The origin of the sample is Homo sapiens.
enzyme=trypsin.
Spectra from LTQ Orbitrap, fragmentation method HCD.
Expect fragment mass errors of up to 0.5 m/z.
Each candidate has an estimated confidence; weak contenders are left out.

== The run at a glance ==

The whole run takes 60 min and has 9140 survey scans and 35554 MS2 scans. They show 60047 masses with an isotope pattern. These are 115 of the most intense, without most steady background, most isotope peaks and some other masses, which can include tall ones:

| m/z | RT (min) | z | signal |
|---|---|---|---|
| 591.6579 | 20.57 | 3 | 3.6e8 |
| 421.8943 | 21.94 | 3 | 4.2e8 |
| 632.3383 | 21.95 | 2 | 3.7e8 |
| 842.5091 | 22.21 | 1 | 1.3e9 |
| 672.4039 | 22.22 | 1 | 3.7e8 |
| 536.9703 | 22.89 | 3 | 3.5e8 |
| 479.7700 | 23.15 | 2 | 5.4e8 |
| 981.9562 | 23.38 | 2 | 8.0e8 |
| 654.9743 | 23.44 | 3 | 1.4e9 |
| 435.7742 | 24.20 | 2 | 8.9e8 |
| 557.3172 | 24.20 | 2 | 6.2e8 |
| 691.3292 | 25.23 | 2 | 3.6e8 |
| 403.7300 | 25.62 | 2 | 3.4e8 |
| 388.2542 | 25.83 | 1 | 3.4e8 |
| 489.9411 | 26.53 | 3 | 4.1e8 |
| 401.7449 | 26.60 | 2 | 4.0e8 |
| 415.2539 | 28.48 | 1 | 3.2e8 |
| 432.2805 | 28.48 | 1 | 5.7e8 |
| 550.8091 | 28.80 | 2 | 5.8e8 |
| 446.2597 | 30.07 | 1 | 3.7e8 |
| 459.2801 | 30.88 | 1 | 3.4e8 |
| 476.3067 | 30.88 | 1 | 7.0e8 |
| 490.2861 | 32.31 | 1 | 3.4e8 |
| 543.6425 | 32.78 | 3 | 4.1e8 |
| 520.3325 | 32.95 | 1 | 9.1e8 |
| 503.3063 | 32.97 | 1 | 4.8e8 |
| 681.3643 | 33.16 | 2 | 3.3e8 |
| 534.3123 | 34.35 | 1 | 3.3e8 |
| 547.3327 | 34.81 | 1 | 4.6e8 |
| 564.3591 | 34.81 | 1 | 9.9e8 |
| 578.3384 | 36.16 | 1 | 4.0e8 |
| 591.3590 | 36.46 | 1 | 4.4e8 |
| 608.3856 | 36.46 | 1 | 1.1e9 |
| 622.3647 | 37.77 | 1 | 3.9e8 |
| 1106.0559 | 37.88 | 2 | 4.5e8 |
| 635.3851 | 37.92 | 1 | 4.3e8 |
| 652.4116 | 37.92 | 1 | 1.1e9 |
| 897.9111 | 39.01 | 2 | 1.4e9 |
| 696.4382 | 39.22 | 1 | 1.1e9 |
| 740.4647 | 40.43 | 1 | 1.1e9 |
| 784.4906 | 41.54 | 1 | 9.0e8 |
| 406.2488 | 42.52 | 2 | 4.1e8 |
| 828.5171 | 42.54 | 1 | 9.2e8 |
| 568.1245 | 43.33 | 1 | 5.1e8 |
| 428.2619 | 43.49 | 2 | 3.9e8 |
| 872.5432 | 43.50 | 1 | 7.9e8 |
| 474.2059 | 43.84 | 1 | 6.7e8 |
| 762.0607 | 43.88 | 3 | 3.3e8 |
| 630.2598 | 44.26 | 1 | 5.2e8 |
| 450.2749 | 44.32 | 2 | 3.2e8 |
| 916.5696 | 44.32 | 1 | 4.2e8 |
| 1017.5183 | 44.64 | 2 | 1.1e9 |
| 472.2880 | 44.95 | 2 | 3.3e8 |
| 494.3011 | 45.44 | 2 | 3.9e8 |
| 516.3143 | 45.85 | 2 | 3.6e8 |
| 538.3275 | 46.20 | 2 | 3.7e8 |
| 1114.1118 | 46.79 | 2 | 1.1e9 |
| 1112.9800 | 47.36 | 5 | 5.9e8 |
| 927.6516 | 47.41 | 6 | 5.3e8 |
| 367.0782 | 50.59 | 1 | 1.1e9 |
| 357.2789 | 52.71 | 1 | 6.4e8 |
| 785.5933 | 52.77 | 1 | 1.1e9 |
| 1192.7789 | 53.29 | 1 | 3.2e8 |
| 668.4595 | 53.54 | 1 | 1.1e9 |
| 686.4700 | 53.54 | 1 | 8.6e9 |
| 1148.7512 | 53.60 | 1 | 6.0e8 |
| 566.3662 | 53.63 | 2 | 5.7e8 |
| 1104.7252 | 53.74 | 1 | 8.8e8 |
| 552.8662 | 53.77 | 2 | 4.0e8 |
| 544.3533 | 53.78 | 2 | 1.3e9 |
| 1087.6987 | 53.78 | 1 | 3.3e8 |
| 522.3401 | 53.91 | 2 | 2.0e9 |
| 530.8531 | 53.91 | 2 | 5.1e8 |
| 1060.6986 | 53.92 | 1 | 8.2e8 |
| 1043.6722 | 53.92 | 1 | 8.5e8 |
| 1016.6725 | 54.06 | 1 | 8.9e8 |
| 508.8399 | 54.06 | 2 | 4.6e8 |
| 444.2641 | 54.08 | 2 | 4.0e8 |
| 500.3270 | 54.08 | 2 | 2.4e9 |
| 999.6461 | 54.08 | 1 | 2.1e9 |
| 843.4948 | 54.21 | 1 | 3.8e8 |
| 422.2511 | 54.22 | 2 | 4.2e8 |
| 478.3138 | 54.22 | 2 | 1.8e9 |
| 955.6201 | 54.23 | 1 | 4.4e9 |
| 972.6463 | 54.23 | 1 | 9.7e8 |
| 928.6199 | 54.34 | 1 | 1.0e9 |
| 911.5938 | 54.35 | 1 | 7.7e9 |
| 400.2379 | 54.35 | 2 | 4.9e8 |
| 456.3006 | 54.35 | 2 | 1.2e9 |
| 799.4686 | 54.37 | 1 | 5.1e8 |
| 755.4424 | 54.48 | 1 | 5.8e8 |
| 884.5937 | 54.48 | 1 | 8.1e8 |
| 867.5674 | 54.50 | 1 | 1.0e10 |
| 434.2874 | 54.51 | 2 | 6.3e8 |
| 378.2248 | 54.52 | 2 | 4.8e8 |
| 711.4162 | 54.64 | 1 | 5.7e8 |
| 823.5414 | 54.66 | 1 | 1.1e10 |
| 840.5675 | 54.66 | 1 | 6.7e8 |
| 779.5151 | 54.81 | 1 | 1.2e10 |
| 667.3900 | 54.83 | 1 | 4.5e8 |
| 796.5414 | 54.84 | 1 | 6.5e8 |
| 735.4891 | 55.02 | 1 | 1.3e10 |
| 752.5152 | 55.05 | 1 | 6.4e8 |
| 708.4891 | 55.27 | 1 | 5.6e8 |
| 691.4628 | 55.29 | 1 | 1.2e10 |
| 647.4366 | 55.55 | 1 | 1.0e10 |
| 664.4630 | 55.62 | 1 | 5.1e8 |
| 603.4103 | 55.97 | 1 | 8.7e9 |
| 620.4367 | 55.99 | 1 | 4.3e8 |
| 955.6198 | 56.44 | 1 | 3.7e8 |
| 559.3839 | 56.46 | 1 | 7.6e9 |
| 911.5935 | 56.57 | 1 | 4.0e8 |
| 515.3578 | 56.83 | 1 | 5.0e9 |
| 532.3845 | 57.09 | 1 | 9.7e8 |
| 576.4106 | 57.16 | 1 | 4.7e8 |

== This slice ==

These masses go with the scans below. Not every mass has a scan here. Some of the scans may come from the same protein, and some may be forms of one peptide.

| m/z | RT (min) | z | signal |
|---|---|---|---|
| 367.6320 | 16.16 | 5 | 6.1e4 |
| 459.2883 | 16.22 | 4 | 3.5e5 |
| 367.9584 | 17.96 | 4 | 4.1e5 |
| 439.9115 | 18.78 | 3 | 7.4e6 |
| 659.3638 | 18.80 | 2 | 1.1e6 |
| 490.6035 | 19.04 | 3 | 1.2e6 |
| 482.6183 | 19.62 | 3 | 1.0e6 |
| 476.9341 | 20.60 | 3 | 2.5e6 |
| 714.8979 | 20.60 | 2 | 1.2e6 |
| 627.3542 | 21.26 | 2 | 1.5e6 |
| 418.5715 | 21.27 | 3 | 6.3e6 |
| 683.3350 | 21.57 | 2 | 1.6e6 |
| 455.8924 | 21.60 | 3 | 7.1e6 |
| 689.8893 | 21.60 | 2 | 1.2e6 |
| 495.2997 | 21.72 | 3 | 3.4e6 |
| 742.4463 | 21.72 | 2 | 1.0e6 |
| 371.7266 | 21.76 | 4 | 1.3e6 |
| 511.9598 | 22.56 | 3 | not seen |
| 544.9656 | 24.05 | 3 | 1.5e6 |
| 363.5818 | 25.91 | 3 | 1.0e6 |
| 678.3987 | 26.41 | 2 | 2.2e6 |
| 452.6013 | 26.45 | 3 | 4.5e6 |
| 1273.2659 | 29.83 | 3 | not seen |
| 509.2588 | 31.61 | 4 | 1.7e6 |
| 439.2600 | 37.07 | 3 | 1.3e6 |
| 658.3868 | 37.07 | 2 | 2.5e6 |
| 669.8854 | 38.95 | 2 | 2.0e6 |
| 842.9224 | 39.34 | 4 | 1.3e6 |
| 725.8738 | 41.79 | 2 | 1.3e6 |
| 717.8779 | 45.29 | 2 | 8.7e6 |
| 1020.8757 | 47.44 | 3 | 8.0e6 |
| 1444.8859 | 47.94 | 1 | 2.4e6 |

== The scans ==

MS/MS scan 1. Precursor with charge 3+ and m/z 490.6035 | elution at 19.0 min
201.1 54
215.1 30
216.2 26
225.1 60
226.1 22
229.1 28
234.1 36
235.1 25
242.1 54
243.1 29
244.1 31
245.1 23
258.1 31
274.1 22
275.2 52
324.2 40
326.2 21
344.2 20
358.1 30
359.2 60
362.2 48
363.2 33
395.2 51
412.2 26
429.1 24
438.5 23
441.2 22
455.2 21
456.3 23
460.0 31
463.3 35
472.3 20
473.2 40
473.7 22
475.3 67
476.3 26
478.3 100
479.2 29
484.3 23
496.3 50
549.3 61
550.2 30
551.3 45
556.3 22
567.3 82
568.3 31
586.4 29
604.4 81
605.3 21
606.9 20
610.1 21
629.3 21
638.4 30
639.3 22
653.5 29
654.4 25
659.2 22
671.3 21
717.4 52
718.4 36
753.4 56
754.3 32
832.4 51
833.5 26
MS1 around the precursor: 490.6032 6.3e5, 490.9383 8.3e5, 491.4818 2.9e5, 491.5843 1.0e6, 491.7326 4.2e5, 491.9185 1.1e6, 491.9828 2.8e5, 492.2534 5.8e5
Peak identities: 234.1 y(2); 362.2 y(3); 475.3 y(4); 604.4 y(5); 717.4 y(6); 832.4 y(7); 225.1 b(2); 324.2 b(3); 395.2 b(4); 496.3 b(5); 567.3 b(6); 753.4 b(8); 344.2 y(3)-H2O; 586.4 y(5)-H2O; 478.3 b(5)-H2O; 549.3 b(6)-H2O; 653.5 b(13)-H2O²⁺; 359.2 y(10)³⁺ or y(6)²⁺; 476.3 y(4)+i; 479.2 b(5)-H2O+i; 550.2 b(6)-H2O+i; 568.3 b(6)+i; 605.3 y(5)+i; 754.3 b(8)+i; 833.5 y(7)+i
Peptide call: HSVATAADLELKSK, probability 0.99

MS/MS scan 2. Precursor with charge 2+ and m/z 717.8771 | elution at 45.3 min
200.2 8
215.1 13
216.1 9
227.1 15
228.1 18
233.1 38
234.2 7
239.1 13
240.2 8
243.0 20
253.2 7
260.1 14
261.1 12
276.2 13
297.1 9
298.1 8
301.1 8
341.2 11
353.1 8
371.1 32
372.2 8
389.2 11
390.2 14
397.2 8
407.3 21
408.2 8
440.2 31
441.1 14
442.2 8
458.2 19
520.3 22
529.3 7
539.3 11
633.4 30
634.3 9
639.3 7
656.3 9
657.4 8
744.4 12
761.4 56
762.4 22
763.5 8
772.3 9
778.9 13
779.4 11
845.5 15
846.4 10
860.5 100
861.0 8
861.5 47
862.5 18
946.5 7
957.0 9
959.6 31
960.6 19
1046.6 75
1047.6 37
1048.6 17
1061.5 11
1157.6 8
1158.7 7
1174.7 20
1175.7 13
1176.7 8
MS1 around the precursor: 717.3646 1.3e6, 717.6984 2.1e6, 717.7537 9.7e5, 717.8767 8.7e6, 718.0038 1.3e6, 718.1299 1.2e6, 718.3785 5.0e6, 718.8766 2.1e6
Peak identities: 276.2 y(2); 407.3 y(3); 520.3 y(4); 633.4 y(5); 761.4 y(6); 860.5 y(7); 959.6 y(8); 1046.6 y(9); 1174.7 y(10); 261.1 b(2); 389.2 b(3); 390.2 y(3)-NH3; 744.4 y(6)-NH3; 1157.6 y(10)-NH3; 243.0 b(2)-H2O; 371.1 b(3)-H2O; 458.2 b(4)-H2O; 656.3 b(6)-H2O; 233.1 a(2); 408.2 y(3)+i; 634.3 y(5)+i; 762.4 y(6)+i; 960.6 y(8)+i; 1047.6 y(9)+i; 1175.7 y(10)+i
Peptide call: EMQSVVQLIMTR, probability 0.99

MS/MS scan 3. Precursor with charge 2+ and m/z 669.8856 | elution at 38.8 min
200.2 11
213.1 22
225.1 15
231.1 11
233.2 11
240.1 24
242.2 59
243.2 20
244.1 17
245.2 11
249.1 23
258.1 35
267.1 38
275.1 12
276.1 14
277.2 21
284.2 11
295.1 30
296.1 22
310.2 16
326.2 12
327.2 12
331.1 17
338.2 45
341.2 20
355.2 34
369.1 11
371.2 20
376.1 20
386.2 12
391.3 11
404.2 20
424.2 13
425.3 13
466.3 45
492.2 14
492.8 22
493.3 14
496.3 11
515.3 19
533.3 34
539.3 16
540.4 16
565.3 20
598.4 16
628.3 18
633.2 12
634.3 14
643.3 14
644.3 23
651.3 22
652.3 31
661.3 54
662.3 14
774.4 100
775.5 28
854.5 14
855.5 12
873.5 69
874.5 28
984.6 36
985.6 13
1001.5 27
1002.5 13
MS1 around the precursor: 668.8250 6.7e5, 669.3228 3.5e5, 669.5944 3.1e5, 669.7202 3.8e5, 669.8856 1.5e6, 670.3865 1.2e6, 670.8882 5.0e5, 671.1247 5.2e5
Peak identities: 276.1 y(2); 404.2 y(3); 533.3 y(4); 661.3 y(5); 774.4 y(6); 873.5 y(7); 1001.5 y(8); 225.1 b(2); 338.2 b(3); 466.3 b(4); 565.3 b(5); 258.1 y(2)-H2O; 386.2 y(3)-H2O; 643.3 y(5)-H2O; 644.3 y(5)-NH3; 984.6 y(8)-NH3; 310.2 a(3); 662.3 y(5)+i; 775.5 y(6)+i; 874.5 y(7)+i; 985.6 y(8)-NH3+i; 1002.5 y(8)+i
Peptide call: [-17.0265]-QLLQVIQEKEK, probability 0.99

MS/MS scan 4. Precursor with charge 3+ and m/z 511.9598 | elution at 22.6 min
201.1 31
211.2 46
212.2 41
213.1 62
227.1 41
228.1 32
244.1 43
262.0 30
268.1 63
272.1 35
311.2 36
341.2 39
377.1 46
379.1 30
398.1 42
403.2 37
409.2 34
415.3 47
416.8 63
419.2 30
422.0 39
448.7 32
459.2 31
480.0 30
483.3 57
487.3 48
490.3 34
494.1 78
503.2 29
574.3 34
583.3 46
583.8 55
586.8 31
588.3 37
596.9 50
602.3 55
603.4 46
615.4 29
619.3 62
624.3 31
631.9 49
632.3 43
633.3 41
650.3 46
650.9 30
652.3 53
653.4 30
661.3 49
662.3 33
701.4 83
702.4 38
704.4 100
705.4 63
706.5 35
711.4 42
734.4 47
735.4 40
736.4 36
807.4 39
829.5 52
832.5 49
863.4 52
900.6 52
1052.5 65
Peak identities: 487.3 y(4); 602.3 y(5); 701.4 y(6); 829.5 y(7); 415.3 y(7)²⁺; 900.6 y(8); 596.9 y(10)²⁺; 661.3 y(11)²⁺; 213.1 b(2); 702.4 y(6)+i
Peptide call: IVEEYAKVDLAKR, probability 0.99

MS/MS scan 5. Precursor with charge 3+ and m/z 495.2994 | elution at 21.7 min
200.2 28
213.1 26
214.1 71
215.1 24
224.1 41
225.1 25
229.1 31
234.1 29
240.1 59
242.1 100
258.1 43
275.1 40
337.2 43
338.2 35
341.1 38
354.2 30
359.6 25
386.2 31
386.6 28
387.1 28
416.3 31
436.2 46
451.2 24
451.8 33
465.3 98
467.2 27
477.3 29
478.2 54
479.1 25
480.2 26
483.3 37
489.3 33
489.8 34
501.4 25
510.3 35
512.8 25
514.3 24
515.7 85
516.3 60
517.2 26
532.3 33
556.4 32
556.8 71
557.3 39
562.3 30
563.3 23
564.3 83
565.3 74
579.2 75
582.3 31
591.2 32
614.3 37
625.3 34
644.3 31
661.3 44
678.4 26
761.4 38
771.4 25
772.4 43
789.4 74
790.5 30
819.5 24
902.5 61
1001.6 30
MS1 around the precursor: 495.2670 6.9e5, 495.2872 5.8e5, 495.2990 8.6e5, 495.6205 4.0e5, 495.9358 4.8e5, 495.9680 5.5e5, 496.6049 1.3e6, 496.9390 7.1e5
Peak identities: 275.1 y(2); 532.3 y(4); 661.3 y(5); 789.4 y(6); 902.5 y(7); 451.8 y(7)²⁺; 1001.6 y(8); 501.4 y(8)²⁺; 242.1 b(2); 483.3 b(4); 582.3 b(5); 514.3 y(4)-H2O; 771.4 y(6)-H2O; 224.1 b(2)-H2O; 337.2 b(3)-H2O; 465.3 b(4)-H2O; 564.3 b(5)-H2O; 214.1 a(2); 678.4 y(11)²⁺ or b(6)-NH3; 489.3 prec-H2O³⁺; 790.5 y(6)+i
Peptide call: QLLQVIQEKEKK, probability 0.99

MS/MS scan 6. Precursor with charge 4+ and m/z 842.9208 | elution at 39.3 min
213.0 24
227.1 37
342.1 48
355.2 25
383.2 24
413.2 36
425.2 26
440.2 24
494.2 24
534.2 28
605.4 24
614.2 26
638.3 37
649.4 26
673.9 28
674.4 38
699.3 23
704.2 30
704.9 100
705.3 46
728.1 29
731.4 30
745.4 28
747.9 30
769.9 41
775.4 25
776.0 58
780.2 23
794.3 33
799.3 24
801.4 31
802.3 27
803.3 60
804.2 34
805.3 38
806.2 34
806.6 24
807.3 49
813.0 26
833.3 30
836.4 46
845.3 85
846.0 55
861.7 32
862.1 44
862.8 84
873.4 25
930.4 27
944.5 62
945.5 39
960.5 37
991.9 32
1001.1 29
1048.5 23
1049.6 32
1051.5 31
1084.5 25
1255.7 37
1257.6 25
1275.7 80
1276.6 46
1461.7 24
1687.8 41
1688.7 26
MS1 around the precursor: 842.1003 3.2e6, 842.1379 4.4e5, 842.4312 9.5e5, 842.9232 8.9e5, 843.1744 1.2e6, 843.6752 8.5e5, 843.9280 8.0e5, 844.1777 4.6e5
Peak identities: 806.6 y(6); 1049.6 y(8); 1275.7 y(10); 638.3 y(10)²⁺; 673.9 y(11)²⁺; 1461.7 y(12); 731.4 y(12)²⁺; 1687.8 y(14); 944.5 y(16)²⁺; 1001.1 y(17)²⁺; 745.4 b(6); 873.4 b(7); 930.4 b(8); 1255.7 b(11); 1257.6 y(10)-H2O; 1048.5 y(18)-H2O²⁺; 1276.6 y(10)+i; 1688.7 y(14)+i
Peptide call: MKEEQVQGPVELLSIPEDAPEKDWTSREK, probability 0.90

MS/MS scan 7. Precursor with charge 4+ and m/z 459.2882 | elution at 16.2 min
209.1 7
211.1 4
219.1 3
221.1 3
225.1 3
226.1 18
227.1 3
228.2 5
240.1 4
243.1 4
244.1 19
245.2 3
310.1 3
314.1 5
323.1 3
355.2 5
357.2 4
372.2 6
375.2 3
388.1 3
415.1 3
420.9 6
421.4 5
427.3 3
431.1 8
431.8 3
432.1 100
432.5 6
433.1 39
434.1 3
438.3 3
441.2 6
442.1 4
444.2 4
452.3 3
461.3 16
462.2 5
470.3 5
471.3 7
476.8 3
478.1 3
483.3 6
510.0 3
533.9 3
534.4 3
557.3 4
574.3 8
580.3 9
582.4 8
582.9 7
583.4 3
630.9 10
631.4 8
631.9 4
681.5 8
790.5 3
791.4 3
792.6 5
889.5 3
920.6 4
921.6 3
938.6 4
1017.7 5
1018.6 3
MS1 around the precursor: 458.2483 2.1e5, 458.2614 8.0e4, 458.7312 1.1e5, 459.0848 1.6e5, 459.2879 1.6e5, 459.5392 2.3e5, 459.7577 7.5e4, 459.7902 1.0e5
Peak identities: 244.1 y(2); 372.2 y(3); 471.3 y(4); 681.5 y(6); 938.6 y(8); 533.9 y(9)²⁺; 582.4 y(10)²⁺; 630.9 y(11)²⁺; 243.1 b(2); 314.1 b(3); 461.3 b(4); 574.3 b(5); 355.2 y(3)-NH3; 792.6 y(7)-NH3; 444.2 b(4)-NH3; 557.3 b(5)-NH3; 226.1 b(2)-NH3 or y(2)-H2O; 462.2 b(4)+i
Peptide call: NKAFIPPKEKPIVKPK, probability 0.99

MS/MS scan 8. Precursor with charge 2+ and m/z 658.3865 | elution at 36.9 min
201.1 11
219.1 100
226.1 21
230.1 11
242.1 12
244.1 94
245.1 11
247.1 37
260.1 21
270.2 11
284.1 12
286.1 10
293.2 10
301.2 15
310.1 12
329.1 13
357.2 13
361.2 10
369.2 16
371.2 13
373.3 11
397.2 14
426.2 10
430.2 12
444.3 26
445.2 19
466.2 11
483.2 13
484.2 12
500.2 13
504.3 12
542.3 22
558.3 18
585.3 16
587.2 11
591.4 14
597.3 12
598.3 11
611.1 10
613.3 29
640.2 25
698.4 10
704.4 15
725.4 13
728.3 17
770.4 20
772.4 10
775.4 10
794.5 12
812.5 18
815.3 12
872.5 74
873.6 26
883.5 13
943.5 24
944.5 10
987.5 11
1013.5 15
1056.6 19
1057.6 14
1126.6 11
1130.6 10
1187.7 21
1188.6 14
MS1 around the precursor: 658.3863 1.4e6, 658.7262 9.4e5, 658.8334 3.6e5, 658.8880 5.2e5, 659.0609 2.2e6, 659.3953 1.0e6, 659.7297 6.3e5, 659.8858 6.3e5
Peak identities: 260.1 y(2); 373.3 y(3); 504.3 y(4); 591.4 y(5); 704.4 y(6); 775.4 y(7); 872.5 y(8); 987.5 y(9); 1187.7 y(11); 329.1 b(3); 444.3 b(4); 725.4 b(7); 812.5 b(8); 943.5 b(9); 1056.6 b(10); 426.2 b(4)-H2O; 794.5 b(8)-H2O; 301.2 a(3); 873.6 y(8)+i; 944.5 b(9)+i; 1057.6 b(10)+i; 1188.6 y(11)+i
Peptide call: KSIDPALSMLIK, probability 0.99

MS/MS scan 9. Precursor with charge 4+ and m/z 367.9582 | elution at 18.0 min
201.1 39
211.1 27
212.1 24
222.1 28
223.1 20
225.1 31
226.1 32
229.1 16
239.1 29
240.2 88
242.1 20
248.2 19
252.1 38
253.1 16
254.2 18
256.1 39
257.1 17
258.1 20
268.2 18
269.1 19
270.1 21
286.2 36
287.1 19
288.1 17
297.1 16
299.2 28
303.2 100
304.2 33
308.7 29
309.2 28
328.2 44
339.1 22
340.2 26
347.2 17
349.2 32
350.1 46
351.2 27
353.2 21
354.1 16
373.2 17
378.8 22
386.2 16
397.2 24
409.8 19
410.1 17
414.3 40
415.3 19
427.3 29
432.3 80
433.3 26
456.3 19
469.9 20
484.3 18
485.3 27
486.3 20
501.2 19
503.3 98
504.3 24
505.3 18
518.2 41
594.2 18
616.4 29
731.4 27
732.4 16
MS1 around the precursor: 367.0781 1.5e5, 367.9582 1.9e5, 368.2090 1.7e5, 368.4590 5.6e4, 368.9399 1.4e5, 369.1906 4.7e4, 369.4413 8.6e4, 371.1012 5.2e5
Peak identities: 303.2 y(2); 432.3 y(3); 503.3 y(4); 616.4 y(5); 731.4 y(6); 225.1 b(2); 353.2 b(3); 427.3 b(7)²⁺; 485.3 y(4)-H2O; 433.3 y(3)+i; 504.3 y(4)+i; 732.4 y(6)+i
Peptide call: [-17.0265]-QLQKEKDLAEKR, probability 0.99

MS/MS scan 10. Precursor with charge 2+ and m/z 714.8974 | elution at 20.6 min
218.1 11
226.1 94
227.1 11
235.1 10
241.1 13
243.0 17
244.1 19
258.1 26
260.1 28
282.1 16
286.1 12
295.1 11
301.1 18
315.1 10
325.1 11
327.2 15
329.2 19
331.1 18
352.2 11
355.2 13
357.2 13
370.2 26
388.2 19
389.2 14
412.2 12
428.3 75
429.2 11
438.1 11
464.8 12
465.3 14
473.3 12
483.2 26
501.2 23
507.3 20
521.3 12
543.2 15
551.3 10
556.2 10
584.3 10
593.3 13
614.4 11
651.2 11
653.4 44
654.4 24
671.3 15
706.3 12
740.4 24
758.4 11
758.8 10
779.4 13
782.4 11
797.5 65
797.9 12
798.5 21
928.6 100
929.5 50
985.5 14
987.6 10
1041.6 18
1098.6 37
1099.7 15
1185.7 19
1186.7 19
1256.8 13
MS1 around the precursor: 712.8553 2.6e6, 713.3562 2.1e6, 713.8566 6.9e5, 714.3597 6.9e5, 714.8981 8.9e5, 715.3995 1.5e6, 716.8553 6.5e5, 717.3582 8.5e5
Peak identities: 260.1 y(2); 428.3 y(4); 556.2 y(5); 653.4 y(6); 740.4 y(7); 797.5 y(8); 928.6 y(9); 464.8 y(9)²⁺; 1041.6 y(10); 521.3 y(10)²⁺; 1098.6 y(11); 1185.7 y(12); 593.3 y(12)²⁺; 1256.8 y(13); 244.1 b(3); 388.2 b(5); 501.2 b(6); 779.4 y(8)-H2O; 226.1 b(3)-H2O; 370.2 b(5)-H2O; 483.2 b(6)-H2O; 614.4 b(7)-H2O; 671.3 b(8)-H2O; 758.4 b(9)-H2O; 473.3 a(6); 331.1 b(4) or y(3); 429.2 y(4)+i; 654.4 y(6)+i; 929.5 y(9)+i; 1099.7 y(11)+i
Peptide call: ATASGIMGSPKPAIK, probability 0.99

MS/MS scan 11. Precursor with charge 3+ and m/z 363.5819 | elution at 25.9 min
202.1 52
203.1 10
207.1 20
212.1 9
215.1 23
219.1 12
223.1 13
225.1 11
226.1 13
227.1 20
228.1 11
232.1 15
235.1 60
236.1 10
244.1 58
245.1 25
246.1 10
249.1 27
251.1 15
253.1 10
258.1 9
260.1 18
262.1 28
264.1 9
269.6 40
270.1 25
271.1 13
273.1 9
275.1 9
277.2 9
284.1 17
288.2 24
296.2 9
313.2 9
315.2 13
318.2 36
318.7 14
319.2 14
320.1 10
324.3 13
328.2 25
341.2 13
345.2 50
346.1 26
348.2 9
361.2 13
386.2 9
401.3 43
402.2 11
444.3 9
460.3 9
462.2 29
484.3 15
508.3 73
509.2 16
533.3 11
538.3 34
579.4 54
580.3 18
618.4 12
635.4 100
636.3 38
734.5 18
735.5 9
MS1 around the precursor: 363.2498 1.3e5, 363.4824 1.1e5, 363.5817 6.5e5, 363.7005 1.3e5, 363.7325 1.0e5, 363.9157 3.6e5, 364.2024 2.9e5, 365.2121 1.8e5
Peak identities: 288.2 y(2); 401.3 y(3); 538.3 y(4); 269.6 y(4)²⁺; 635.4 y(5); 318.2 y(5)²⁺; 734.5 y(6); 345.2 b(6)²⁺; 225.1 b(2)-NH3; 402.2 y(3)+i; 636.3 y(5)+i; 735.5 y(6)+i
Peptide call: LKIVPHLLR, probability 0.99

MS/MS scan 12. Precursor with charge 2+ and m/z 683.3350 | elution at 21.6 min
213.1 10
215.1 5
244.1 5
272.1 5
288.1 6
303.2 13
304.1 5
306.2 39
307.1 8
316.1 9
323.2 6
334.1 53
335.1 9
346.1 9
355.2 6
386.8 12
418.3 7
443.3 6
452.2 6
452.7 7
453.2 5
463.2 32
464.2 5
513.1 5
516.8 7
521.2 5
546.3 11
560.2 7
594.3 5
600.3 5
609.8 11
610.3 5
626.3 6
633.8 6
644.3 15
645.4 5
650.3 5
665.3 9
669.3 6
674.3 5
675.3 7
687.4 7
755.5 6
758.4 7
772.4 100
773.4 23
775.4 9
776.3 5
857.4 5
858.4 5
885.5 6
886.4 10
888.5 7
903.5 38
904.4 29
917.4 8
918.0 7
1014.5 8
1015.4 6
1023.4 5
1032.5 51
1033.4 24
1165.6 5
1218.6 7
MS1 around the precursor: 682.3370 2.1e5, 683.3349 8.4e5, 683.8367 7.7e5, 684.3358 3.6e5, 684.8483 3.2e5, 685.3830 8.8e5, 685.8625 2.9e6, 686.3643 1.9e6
Peak identities: 303.2 y(2); 418.3 y(3); 546.3 y(4); 675.3 y(5); 772.4 y(6); 386.8 y(6)²⁺; 903.5 y(7); 1032.5 y(8); 516.8 y(8)²⁺; 1218.6 y(9); 609.8 y(9)²⁺; 334.1 b(2); 463.2 b(3); 594.3 b(4); 755.5 y(6)-NH3; 885.5 y(7)-H2O; 886.4 y(7)-NH3; 1014.5 y(8)-H2O; 316.1 b(2)-H2O; 306.2 a(2); 464.2 b(3)+i; 773.4 y(6)+i; 1033.4 y(8)+i
Peptide call: FWEMPEKDRK, probability 0.99

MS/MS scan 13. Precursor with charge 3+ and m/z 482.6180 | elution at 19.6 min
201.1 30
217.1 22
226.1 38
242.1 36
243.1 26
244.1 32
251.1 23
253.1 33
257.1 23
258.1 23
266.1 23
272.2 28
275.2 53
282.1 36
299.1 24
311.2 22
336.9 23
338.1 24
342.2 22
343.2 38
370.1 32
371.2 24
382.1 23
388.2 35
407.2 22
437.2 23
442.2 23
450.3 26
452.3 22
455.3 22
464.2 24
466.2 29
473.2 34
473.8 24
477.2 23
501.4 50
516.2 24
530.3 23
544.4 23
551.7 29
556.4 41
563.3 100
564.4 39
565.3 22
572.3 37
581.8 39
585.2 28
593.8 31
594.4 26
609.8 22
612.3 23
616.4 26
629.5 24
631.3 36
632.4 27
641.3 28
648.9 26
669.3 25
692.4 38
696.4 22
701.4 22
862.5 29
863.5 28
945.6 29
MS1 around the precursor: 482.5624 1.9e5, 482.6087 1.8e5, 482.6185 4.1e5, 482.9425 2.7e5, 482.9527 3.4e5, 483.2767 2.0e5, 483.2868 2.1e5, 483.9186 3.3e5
Peak identities: 275.2 y(2); 501.4 y(4); 572.3 y(5); 701.4 y(6); 945.6 y(8); 593.8 y(10)²⁺; 616.4 b(5); 242.1 b(2)-H2O; 251.1 b(4)²⁺ or y(4)²⁺; 388.2 b(3) or y(3); 464.2 b(8)-H2O²⁺ or y(8)-H2O²⁺; 473.2 y(8)²⁺ or b(8)²⁺
Peptide call: MKKLDEEALLKK, probability 0.99

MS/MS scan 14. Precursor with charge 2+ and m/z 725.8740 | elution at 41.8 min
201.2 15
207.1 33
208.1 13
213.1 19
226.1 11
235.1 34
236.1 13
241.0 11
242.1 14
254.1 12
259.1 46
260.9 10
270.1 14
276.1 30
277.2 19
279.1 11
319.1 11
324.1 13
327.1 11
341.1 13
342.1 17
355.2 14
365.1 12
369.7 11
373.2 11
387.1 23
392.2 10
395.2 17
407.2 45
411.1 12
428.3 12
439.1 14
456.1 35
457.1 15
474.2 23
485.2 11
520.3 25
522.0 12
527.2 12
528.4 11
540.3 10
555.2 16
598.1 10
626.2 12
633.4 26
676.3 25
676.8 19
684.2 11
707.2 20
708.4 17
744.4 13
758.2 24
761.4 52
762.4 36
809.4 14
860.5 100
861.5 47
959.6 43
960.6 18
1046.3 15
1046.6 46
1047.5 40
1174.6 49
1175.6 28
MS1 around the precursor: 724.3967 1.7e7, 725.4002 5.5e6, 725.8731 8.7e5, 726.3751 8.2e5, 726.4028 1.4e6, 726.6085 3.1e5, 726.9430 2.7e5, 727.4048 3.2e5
Relative to scan 2, the neutral mass is about 15.99 Da heavier. Shared peaks include scan 2's y(3), y(4), y(5), y(6), y(7), y(8), y(9) and y(10).
Peak identities: 276.1 y(2); 407.2 y(3); 520.3 y(4); 633.4 y(5); 761.4 y(6); 860.5 y(7); 959.6 y(8); 1046.6 y(9); 1174.6 y(10); 744.4 y(6)-NH3; 259.1 b(2)-H2O; 387.1 b(3)-H2O; 474.2 b(4)-H2O; 861.5 y(7)+i; 960.6 y(8)+i
Peptide call: EM[+15.9949]QSVVQLIMTR, probability 0.99

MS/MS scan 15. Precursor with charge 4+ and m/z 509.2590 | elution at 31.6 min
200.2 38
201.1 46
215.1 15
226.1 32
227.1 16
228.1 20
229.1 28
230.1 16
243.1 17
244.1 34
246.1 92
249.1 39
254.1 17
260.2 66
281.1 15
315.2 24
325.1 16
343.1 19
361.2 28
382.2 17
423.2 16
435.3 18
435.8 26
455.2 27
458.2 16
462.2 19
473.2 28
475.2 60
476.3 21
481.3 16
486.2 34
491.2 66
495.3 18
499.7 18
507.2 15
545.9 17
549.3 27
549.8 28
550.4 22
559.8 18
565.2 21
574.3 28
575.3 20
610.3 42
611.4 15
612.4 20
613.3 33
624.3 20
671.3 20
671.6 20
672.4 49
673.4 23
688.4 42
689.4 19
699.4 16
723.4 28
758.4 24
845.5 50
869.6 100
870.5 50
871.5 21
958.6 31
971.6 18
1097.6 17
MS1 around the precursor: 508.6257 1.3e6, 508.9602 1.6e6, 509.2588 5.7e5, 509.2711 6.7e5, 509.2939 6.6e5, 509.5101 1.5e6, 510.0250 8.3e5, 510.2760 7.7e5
Peak identities: 246.1 y(2); 361.2 y(3); 475.2 y(4); 574.3 y(5); 688.4 y(6); 612.4 b(5); 971.6 b(8); 486.2 b(8)²⁺; 559.8 b(9)²⁺; 624.3 b(10)²⁺; 228.1 y(2)-H2O; 458.2 y(4)-NH3; 723.4 b(6)-H2O; 229.1 y(2)-NH3 or a(2); 476.3 y(4)+i; 689.4 y(6)+i
Peptide call: KKELIEDDFEVNVNDAR, probability 0.99

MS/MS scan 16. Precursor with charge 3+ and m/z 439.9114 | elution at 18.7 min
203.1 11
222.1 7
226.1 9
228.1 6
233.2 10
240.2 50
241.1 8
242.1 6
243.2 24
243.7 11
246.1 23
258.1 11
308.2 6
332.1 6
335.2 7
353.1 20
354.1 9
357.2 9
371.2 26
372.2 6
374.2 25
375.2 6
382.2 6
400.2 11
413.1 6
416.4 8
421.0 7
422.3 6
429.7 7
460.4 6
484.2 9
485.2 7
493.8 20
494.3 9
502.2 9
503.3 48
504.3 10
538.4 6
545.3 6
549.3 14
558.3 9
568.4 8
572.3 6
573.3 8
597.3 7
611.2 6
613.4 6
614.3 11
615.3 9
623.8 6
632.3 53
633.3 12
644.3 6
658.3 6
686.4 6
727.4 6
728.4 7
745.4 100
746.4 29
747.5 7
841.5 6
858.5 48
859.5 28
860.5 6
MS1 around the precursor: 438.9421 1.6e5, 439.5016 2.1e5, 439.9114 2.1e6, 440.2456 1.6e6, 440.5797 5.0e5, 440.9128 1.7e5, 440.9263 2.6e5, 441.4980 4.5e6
Peak identities: 246.1 y(2); 374.2 y(3); 503.3 y(4); 632.3 y(5); 745.4 y(6); 858.5 y(7); 429.7 y(7)²⁺; 493.8 y(8)²⁺; 558.3 y(9)²⁺; 623.8 y(10)²⁺; 416.4 y(10)³⁺; 203.1 b(2); 332.1 b(3); 460.4 b(4); 573.3 b(5); 686.4 b(6); 572.3 b(10)²⁺; 228.1 y(2)-H2O; 357.2 y(3)-NH3; 727.4 y(6)-H2O; 728.4 y(6)-NH3; 841.5 y(7)-NH3; 549.3 y(9)-H2O²⁺; 375.2 y(3)+i; 504.3 y(4)+i; 633.3 y(5)+i; 746.4 y(6)+i; 859.5 y(7)+i
Peptide call: AMEKILEEKAR, probability 0.99

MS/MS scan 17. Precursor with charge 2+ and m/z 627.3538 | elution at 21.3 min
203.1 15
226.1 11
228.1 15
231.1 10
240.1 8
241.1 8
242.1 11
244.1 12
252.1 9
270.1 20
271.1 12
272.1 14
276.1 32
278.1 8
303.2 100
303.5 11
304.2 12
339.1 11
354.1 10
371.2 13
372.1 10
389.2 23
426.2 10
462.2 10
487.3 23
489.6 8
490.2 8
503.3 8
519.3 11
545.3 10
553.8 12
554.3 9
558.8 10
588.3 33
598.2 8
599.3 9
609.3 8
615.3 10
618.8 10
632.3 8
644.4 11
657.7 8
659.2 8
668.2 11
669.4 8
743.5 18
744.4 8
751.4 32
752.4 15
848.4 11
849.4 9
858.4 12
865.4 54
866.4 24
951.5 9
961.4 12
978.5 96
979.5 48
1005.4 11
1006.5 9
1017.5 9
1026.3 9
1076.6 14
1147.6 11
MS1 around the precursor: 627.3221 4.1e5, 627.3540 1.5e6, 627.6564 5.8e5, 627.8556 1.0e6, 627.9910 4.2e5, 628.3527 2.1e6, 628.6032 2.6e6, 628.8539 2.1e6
Peak identities: 303.2 y(2); 588.3 y(5); 751.4 y(6); 865.4 y(7); 978.5 y(8); 553.8 y(9)²⁺; 276.1 b(2); 389.2 b(3); 503.3 b(4); 951.5 b(8); 848.4 y(7)-NH3; 961.4 y(8)-NH3; 371.2 b(3)-H2O; 752.4 y(6)+i; 866.4 y(7)+i; 979.5 y(8)+i
Peptide call: FKLNYAVDKR, probability 0.99

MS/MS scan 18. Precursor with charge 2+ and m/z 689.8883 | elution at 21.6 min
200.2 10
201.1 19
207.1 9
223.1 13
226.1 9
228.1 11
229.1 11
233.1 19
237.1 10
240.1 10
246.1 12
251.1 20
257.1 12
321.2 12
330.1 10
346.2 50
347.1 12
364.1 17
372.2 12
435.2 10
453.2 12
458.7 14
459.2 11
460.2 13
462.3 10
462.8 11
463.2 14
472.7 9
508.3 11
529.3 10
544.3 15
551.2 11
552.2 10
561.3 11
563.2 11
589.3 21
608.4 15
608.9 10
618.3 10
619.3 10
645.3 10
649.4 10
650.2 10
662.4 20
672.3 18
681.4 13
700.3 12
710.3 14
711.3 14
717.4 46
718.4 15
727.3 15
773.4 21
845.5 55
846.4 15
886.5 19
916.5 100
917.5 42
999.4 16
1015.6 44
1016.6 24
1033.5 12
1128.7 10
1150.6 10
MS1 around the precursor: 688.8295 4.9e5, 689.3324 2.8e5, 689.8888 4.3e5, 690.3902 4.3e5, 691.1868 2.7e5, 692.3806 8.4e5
Peak identities: 460.2 y(4); 589.3 y(5); 717.4 y(6); 845.5 y(7); 916.5 y(8); 458.7 y(8)²⁺; 1015.6 y(9); 508.3 y(9)²⁺; 1128.7 y(10); 608.4 y(11)²⁺; 251.1 b(2); 364.1 b(3); 463.2 b(4); 662.4 b(6); 233.1 b(2)-H2O; 346.2 b(3)-H2O; 773.4 b(7)-NH3; 223.1 a(2); 435.2 a(4); 718.4 y(6)+i; 846.4 y(7)+i; 917.5 y(8)+i; 1016.6 y(9)+i
Peptide call: YSLVAKQESVVR, probability 0.99

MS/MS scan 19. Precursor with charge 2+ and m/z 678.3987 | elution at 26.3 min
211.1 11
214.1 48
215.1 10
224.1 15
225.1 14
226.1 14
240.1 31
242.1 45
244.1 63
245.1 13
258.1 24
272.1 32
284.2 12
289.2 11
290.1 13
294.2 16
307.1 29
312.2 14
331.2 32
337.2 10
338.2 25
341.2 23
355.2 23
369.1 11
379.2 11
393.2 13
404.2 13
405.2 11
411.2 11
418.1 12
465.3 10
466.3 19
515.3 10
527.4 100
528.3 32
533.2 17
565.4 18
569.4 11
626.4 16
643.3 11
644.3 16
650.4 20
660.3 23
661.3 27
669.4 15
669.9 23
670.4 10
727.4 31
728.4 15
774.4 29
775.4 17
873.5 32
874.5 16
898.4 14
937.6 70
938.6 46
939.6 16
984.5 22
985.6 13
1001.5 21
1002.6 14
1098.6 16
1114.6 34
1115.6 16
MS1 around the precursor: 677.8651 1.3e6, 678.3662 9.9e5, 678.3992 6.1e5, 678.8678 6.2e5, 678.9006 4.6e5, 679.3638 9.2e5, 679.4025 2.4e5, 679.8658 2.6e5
Against scan 3, the neutral mass is about 17.03 Da heavier. Shared peaks include that scan's y(3), y(4), y(5), y(6), y(7) and y(8). Shifted by that mass: scan 3's b(2) to 242.1, b(3) to 355.2.
Peak identities: 404.2 y(3); 533.2 y(4); 661.3 y(5); 331.2 y(5)²⁺; 774.4 y(6); 873.5 y(7); 1001.5 y(8); 1114.6 y(9); 242.1 b(2); 355.2 b(3); 258.1 y(2)-H2O; 515.3 y(4)-H2O; 643.3 y(5)-H2O; 644.3 y(5)-NH3; 984.5 y(8)-NH3; 224.1 b(2)-H2O; 337.2 b(3)-H2O; 338.2 b(3)-NH3; 465.3 b(4)-H2O; 466.3 b(4)-NH3; 565.4 b(5)-NH3; 214.1 a(2); 669.4 prec-H2O²⁺; 775.4 y(6)+i; 874.5 y(7)+i; 985.6 y(8)-NH3+i; 1002.6 y(8)+i; 1115.6 y(9)+i
Peptide call: QLLQVIQEKEK, probability 0.99

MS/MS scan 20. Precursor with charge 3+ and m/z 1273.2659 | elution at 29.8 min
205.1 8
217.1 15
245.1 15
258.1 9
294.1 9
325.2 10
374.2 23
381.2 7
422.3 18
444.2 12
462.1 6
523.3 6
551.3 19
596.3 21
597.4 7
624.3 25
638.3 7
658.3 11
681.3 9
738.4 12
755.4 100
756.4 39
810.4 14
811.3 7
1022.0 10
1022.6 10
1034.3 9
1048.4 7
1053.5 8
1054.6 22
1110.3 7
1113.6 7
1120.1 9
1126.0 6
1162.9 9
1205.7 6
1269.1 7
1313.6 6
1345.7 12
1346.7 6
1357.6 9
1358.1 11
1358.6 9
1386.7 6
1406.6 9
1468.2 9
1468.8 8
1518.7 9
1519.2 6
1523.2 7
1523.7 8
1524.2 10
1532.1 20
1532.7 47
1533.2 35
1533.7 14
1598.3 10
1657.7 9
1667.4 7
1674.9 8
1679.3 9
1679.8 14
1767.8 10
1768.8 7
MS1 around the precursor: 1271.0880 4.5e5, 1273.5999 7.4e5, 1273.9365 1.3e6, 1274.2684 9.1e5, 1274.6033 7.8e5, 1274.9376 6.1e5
Peak identities: 205.1 y(2); 462.1 y(4); 658.3 y(6); 755.4 y(7); 1674.9 y(15); 1345.7 y(26)²⁺; 245.1 b(2); 374.2 b(3); 624.3 b(5); 681.3 b(6); 810.4 b(7); 1313.6 b(13); 1358.1 b(27)²⁺; 1532.1 b(30)²⁺; 1022.0 b(30)³⁺; 1679.3 b(33)²⁺; 444.2 y(4)-H2O; 738.4 y(7)-NH3; 1523.2 b(30)-H2O²⁺; 217.1 a(2); 596.3 a(5) or b(18)³⁺; 756.4 y(7)+i; 811.3 b(7)+i
Peptide call: LMELHGEGSSSGKATGDETGAKVERADGYEPPVQESV, probability 0.90

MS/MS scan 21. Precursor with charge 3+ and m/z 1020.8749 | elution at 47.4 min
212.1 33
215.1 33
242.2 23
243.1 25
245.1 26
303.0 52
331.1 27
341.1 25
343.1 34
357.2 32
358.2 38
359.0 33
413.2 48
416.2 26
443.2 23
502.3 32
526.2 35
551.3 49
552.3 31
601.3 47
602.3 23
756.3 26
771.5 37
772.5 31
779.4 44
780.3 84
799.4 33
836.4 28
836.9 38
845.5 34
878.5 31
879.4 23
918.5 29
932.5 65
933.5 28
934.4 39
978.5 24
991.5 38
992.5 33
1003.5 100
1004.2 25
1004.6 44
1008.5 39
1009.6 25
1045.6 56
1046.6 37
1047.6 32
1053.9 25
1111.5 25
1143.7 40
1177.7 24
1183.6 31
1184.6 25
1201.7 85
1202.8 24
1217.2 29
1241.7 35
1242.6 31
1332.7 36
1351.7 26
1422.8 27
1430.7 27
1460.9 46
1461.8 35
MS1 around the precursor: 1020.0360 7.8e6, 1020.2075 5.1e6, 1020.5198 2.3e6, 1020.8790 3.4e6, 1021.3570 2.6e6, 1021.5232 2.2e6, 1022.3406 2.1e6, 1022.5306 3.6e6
Peak identities: -
Peptide call: no confident match

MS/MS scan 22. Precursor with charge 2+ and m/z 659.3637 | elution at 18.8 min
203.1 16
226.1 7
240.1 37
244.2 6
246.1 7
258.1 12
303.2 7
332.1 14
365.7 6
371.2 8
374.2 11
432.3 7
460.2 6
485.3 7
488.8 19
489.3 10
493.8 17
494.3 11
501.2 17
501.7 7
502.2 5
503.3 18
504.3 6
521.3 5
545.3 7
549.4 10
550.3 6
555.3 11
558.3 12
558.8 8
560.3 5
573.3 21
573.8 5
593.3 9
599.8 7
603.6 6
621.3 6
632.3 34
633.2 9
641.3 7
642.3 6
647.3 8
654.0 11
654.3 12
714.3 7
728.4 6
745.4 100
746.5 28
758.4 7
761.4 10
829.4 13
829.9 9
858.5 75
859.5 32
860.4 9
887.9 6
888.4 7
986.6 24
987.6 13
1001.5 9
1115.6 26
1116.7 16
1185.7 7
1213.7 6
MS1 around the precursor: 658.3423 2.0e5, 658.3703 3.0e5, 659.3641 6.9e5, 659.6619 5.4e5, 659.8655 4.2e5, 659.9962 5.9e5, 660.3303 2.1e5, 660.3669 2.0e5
The same neutral mass as scan 16, at another charge and at about the same time. The peaks in common include that scan's y(2), y(3), y(4), y(5), y(6), y(7), y(8)²⁺ and y(9)²⁺.
Peak identities: 246.1 y(2); 374.2 y(3); 503.3 y(4); 632.3 y(5); 745.4 y(6); 858.5 y(7); 986.6 y(8); 493.8 y(8)²⁺; 1115.6 y(9); 558.3 y(9)²⁺; 203.1 b(2); 332.1 b(3); 460.2 b(4); 573.3 b(5); 485.3 y(4)-H2O; 728.4 y(6)-NH3; 549.4 y(9)-H2O²⁺; 555.3 b(5)-H2O; 432.3 a(4); 545.3 a(5); 504.3 y(4)+i; 633.2 y(5)+i; 746.5 y(6)+i; 859.5 y(7)+i; 987.6 y(8)+i; 1116.7 y(9)+i
Peptide call: AMEKILEEKAR, probability 0.99

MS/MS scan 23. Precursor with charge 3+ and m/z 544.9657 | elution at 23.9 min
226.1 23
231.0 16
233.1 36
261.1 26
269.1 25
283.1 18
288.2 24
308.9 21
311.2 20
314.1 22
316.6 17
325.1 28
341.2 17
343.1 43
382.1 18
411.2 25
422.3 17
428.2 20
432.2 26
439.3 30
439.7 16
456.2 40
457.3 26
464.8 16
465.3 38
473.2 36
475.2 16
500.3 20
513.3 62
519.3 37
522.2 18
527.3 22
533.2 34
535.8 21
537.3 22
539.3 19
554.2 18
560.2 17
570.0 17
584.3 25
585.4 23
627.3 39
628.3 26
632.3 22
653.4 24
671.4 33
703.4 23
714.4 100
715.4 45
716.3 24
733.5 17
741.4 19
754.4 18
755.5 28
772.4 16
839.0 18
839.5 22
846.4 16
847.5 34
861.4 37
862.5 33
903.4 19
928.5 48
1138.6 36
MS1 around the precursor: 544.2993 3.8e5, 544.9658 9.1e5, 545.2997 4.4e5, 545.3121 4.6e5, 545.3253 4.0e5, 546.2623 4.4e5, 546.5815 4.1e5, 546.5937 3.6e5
Peak identities: 513.3 y(4); 627.3 y(6); 714.4 y(7); 861.4 y(8); 288.2 y(8)³⁺; 703.4 y(13)²⁺; 343.1 b(3); 456.2 b(4); 584.3 b(5); 671.4 b(6); 772.4 b(7); 325.1 b(3)-H2O; 653.4 b(6)-H2O; 754.4 b(7)-H2O; 428.2 a(4); 539.3 prec-H2O³⁺; 715.4 y(7)+i
Peptide call: RADLQSTFSGGRIPK, probability 0.99

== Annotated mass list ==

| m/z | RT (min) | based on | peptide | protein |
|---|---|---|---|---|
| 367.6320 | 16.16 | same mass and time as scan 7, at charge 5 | NKAFIPPKEKPIVKPK | KRR1 |
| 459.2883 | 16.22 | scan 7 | NKAFIPPKEKPIVKPK | KRR1 |
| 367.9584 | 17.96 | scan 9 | [-17.0265]-QLQKEKDLAEKR | SART1 |
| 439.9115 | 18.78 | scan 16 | AMEKILEEKAR | ESF1 |
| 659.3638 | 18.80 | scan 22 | AMEKILEEKAR | ESF1 |
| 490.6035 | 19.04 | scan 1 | HSVATAADLELKSK | ECPAS |
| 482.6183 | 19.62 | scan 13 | MKKLDEEALLKK | SART1 |
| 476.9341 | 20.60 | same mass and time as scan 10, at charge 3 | ATASGIMGSPKPAIK | MCM10 |
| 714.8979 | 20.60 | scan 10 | ATASGIMGSPKPAIK | MCM10 |
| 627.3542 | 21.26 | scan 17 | FKLNYAVDKR | ESF1 |
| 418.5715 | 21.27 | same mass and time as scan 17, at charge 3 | FKLNYAVDKR | ESF1 |
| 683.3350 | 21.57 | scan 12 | FWEMPEKDRK | ESF1 |
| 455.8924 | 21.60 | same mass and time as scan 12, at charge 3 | FWEMPEKDRK | ESF1 |
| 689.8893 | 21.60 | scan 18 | YSLVAKQESVVR | INCENP |
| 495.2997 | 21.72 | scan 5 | QLLQVIQEKEKK | ESF1 |
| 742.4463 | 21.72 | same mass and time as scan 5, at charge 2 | QLLQVIQEKEKK | ESF1 |
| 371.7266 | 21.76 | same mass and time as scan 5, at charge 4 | QLLQVIQEKEKK | ESF1 |
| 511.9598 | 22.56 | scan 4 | IVEEYAKVDLAKR | SLU7 |
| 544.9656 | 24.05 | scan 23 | RADLQSTFSGGRIPK | MCM10 |
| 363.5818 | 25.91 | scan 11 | LKIVPHLLR | ECPAS |
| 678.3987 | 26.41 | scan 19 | QLLQVIQEKEK | ESF1 |
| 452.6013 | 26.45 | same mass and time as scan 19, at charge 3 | QLLQVIQEKEK | ESF1 |
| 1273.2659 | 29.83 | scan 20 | LMELHGEGSSSGKATGDETGAKVERADGYEPPVQESV | RPS3A |
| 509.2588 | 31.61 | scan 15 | KKELIEDDFEVNVNDAR | ESF1 |
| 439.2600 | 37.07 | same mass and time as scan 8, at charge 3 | KSIDPALSMLIK | ESF1 |
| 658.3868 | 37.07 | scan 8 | KSIDPALSMLIK | ESF1 |
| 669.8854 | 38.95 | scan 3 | [-17.0265]-QLLQVIQEKEK | ESF1 |
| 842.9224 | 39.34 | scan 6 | MKEEQVQGPVELLSIPEDAPEKDWTSREK | ESF1 |
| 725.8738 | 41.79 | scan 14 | EM[+15.9949]QSVVQLIMTR | ESF1 |
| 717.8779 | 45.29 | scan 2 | EMQSVVQLIMTR | ESF1 |
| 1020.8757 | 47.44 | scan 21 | not assigned | - |
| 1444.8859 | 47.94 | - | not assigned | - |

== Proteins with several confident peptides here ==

- Scans 1 and 11: 2 peptides of Proteasome adapter and scaffold protein ECM29 (ECPAS, Q5VYK3). These scans cover residues 274-287 and 335-343 of its 1845 residues.
- Scans 2, 3, 5, 6, 8, 12, 14, 15, 16, 17, 19 and 22: 9 peptides of ESF1 homolog (ESF1, Q9H501). These scans cover residues 22-31, 47-56, 209-220, 394-422, 584-595, 745-761, 785-795 and 822-833 of its 851 residues.
- Scans 9 and 13: 2 peptides of U4/U6.U5 tri-snRNP-associated protein 1 (SART1, O43290). These scans cover residues 209-220 and 747-758 of its 800 residues.
- Scans 10 and 23: 2 peptides of Protein MCM10 homolog (MCM10, Q7L590). These scans cover residues 427-441 and 540-554 of its 875 residues.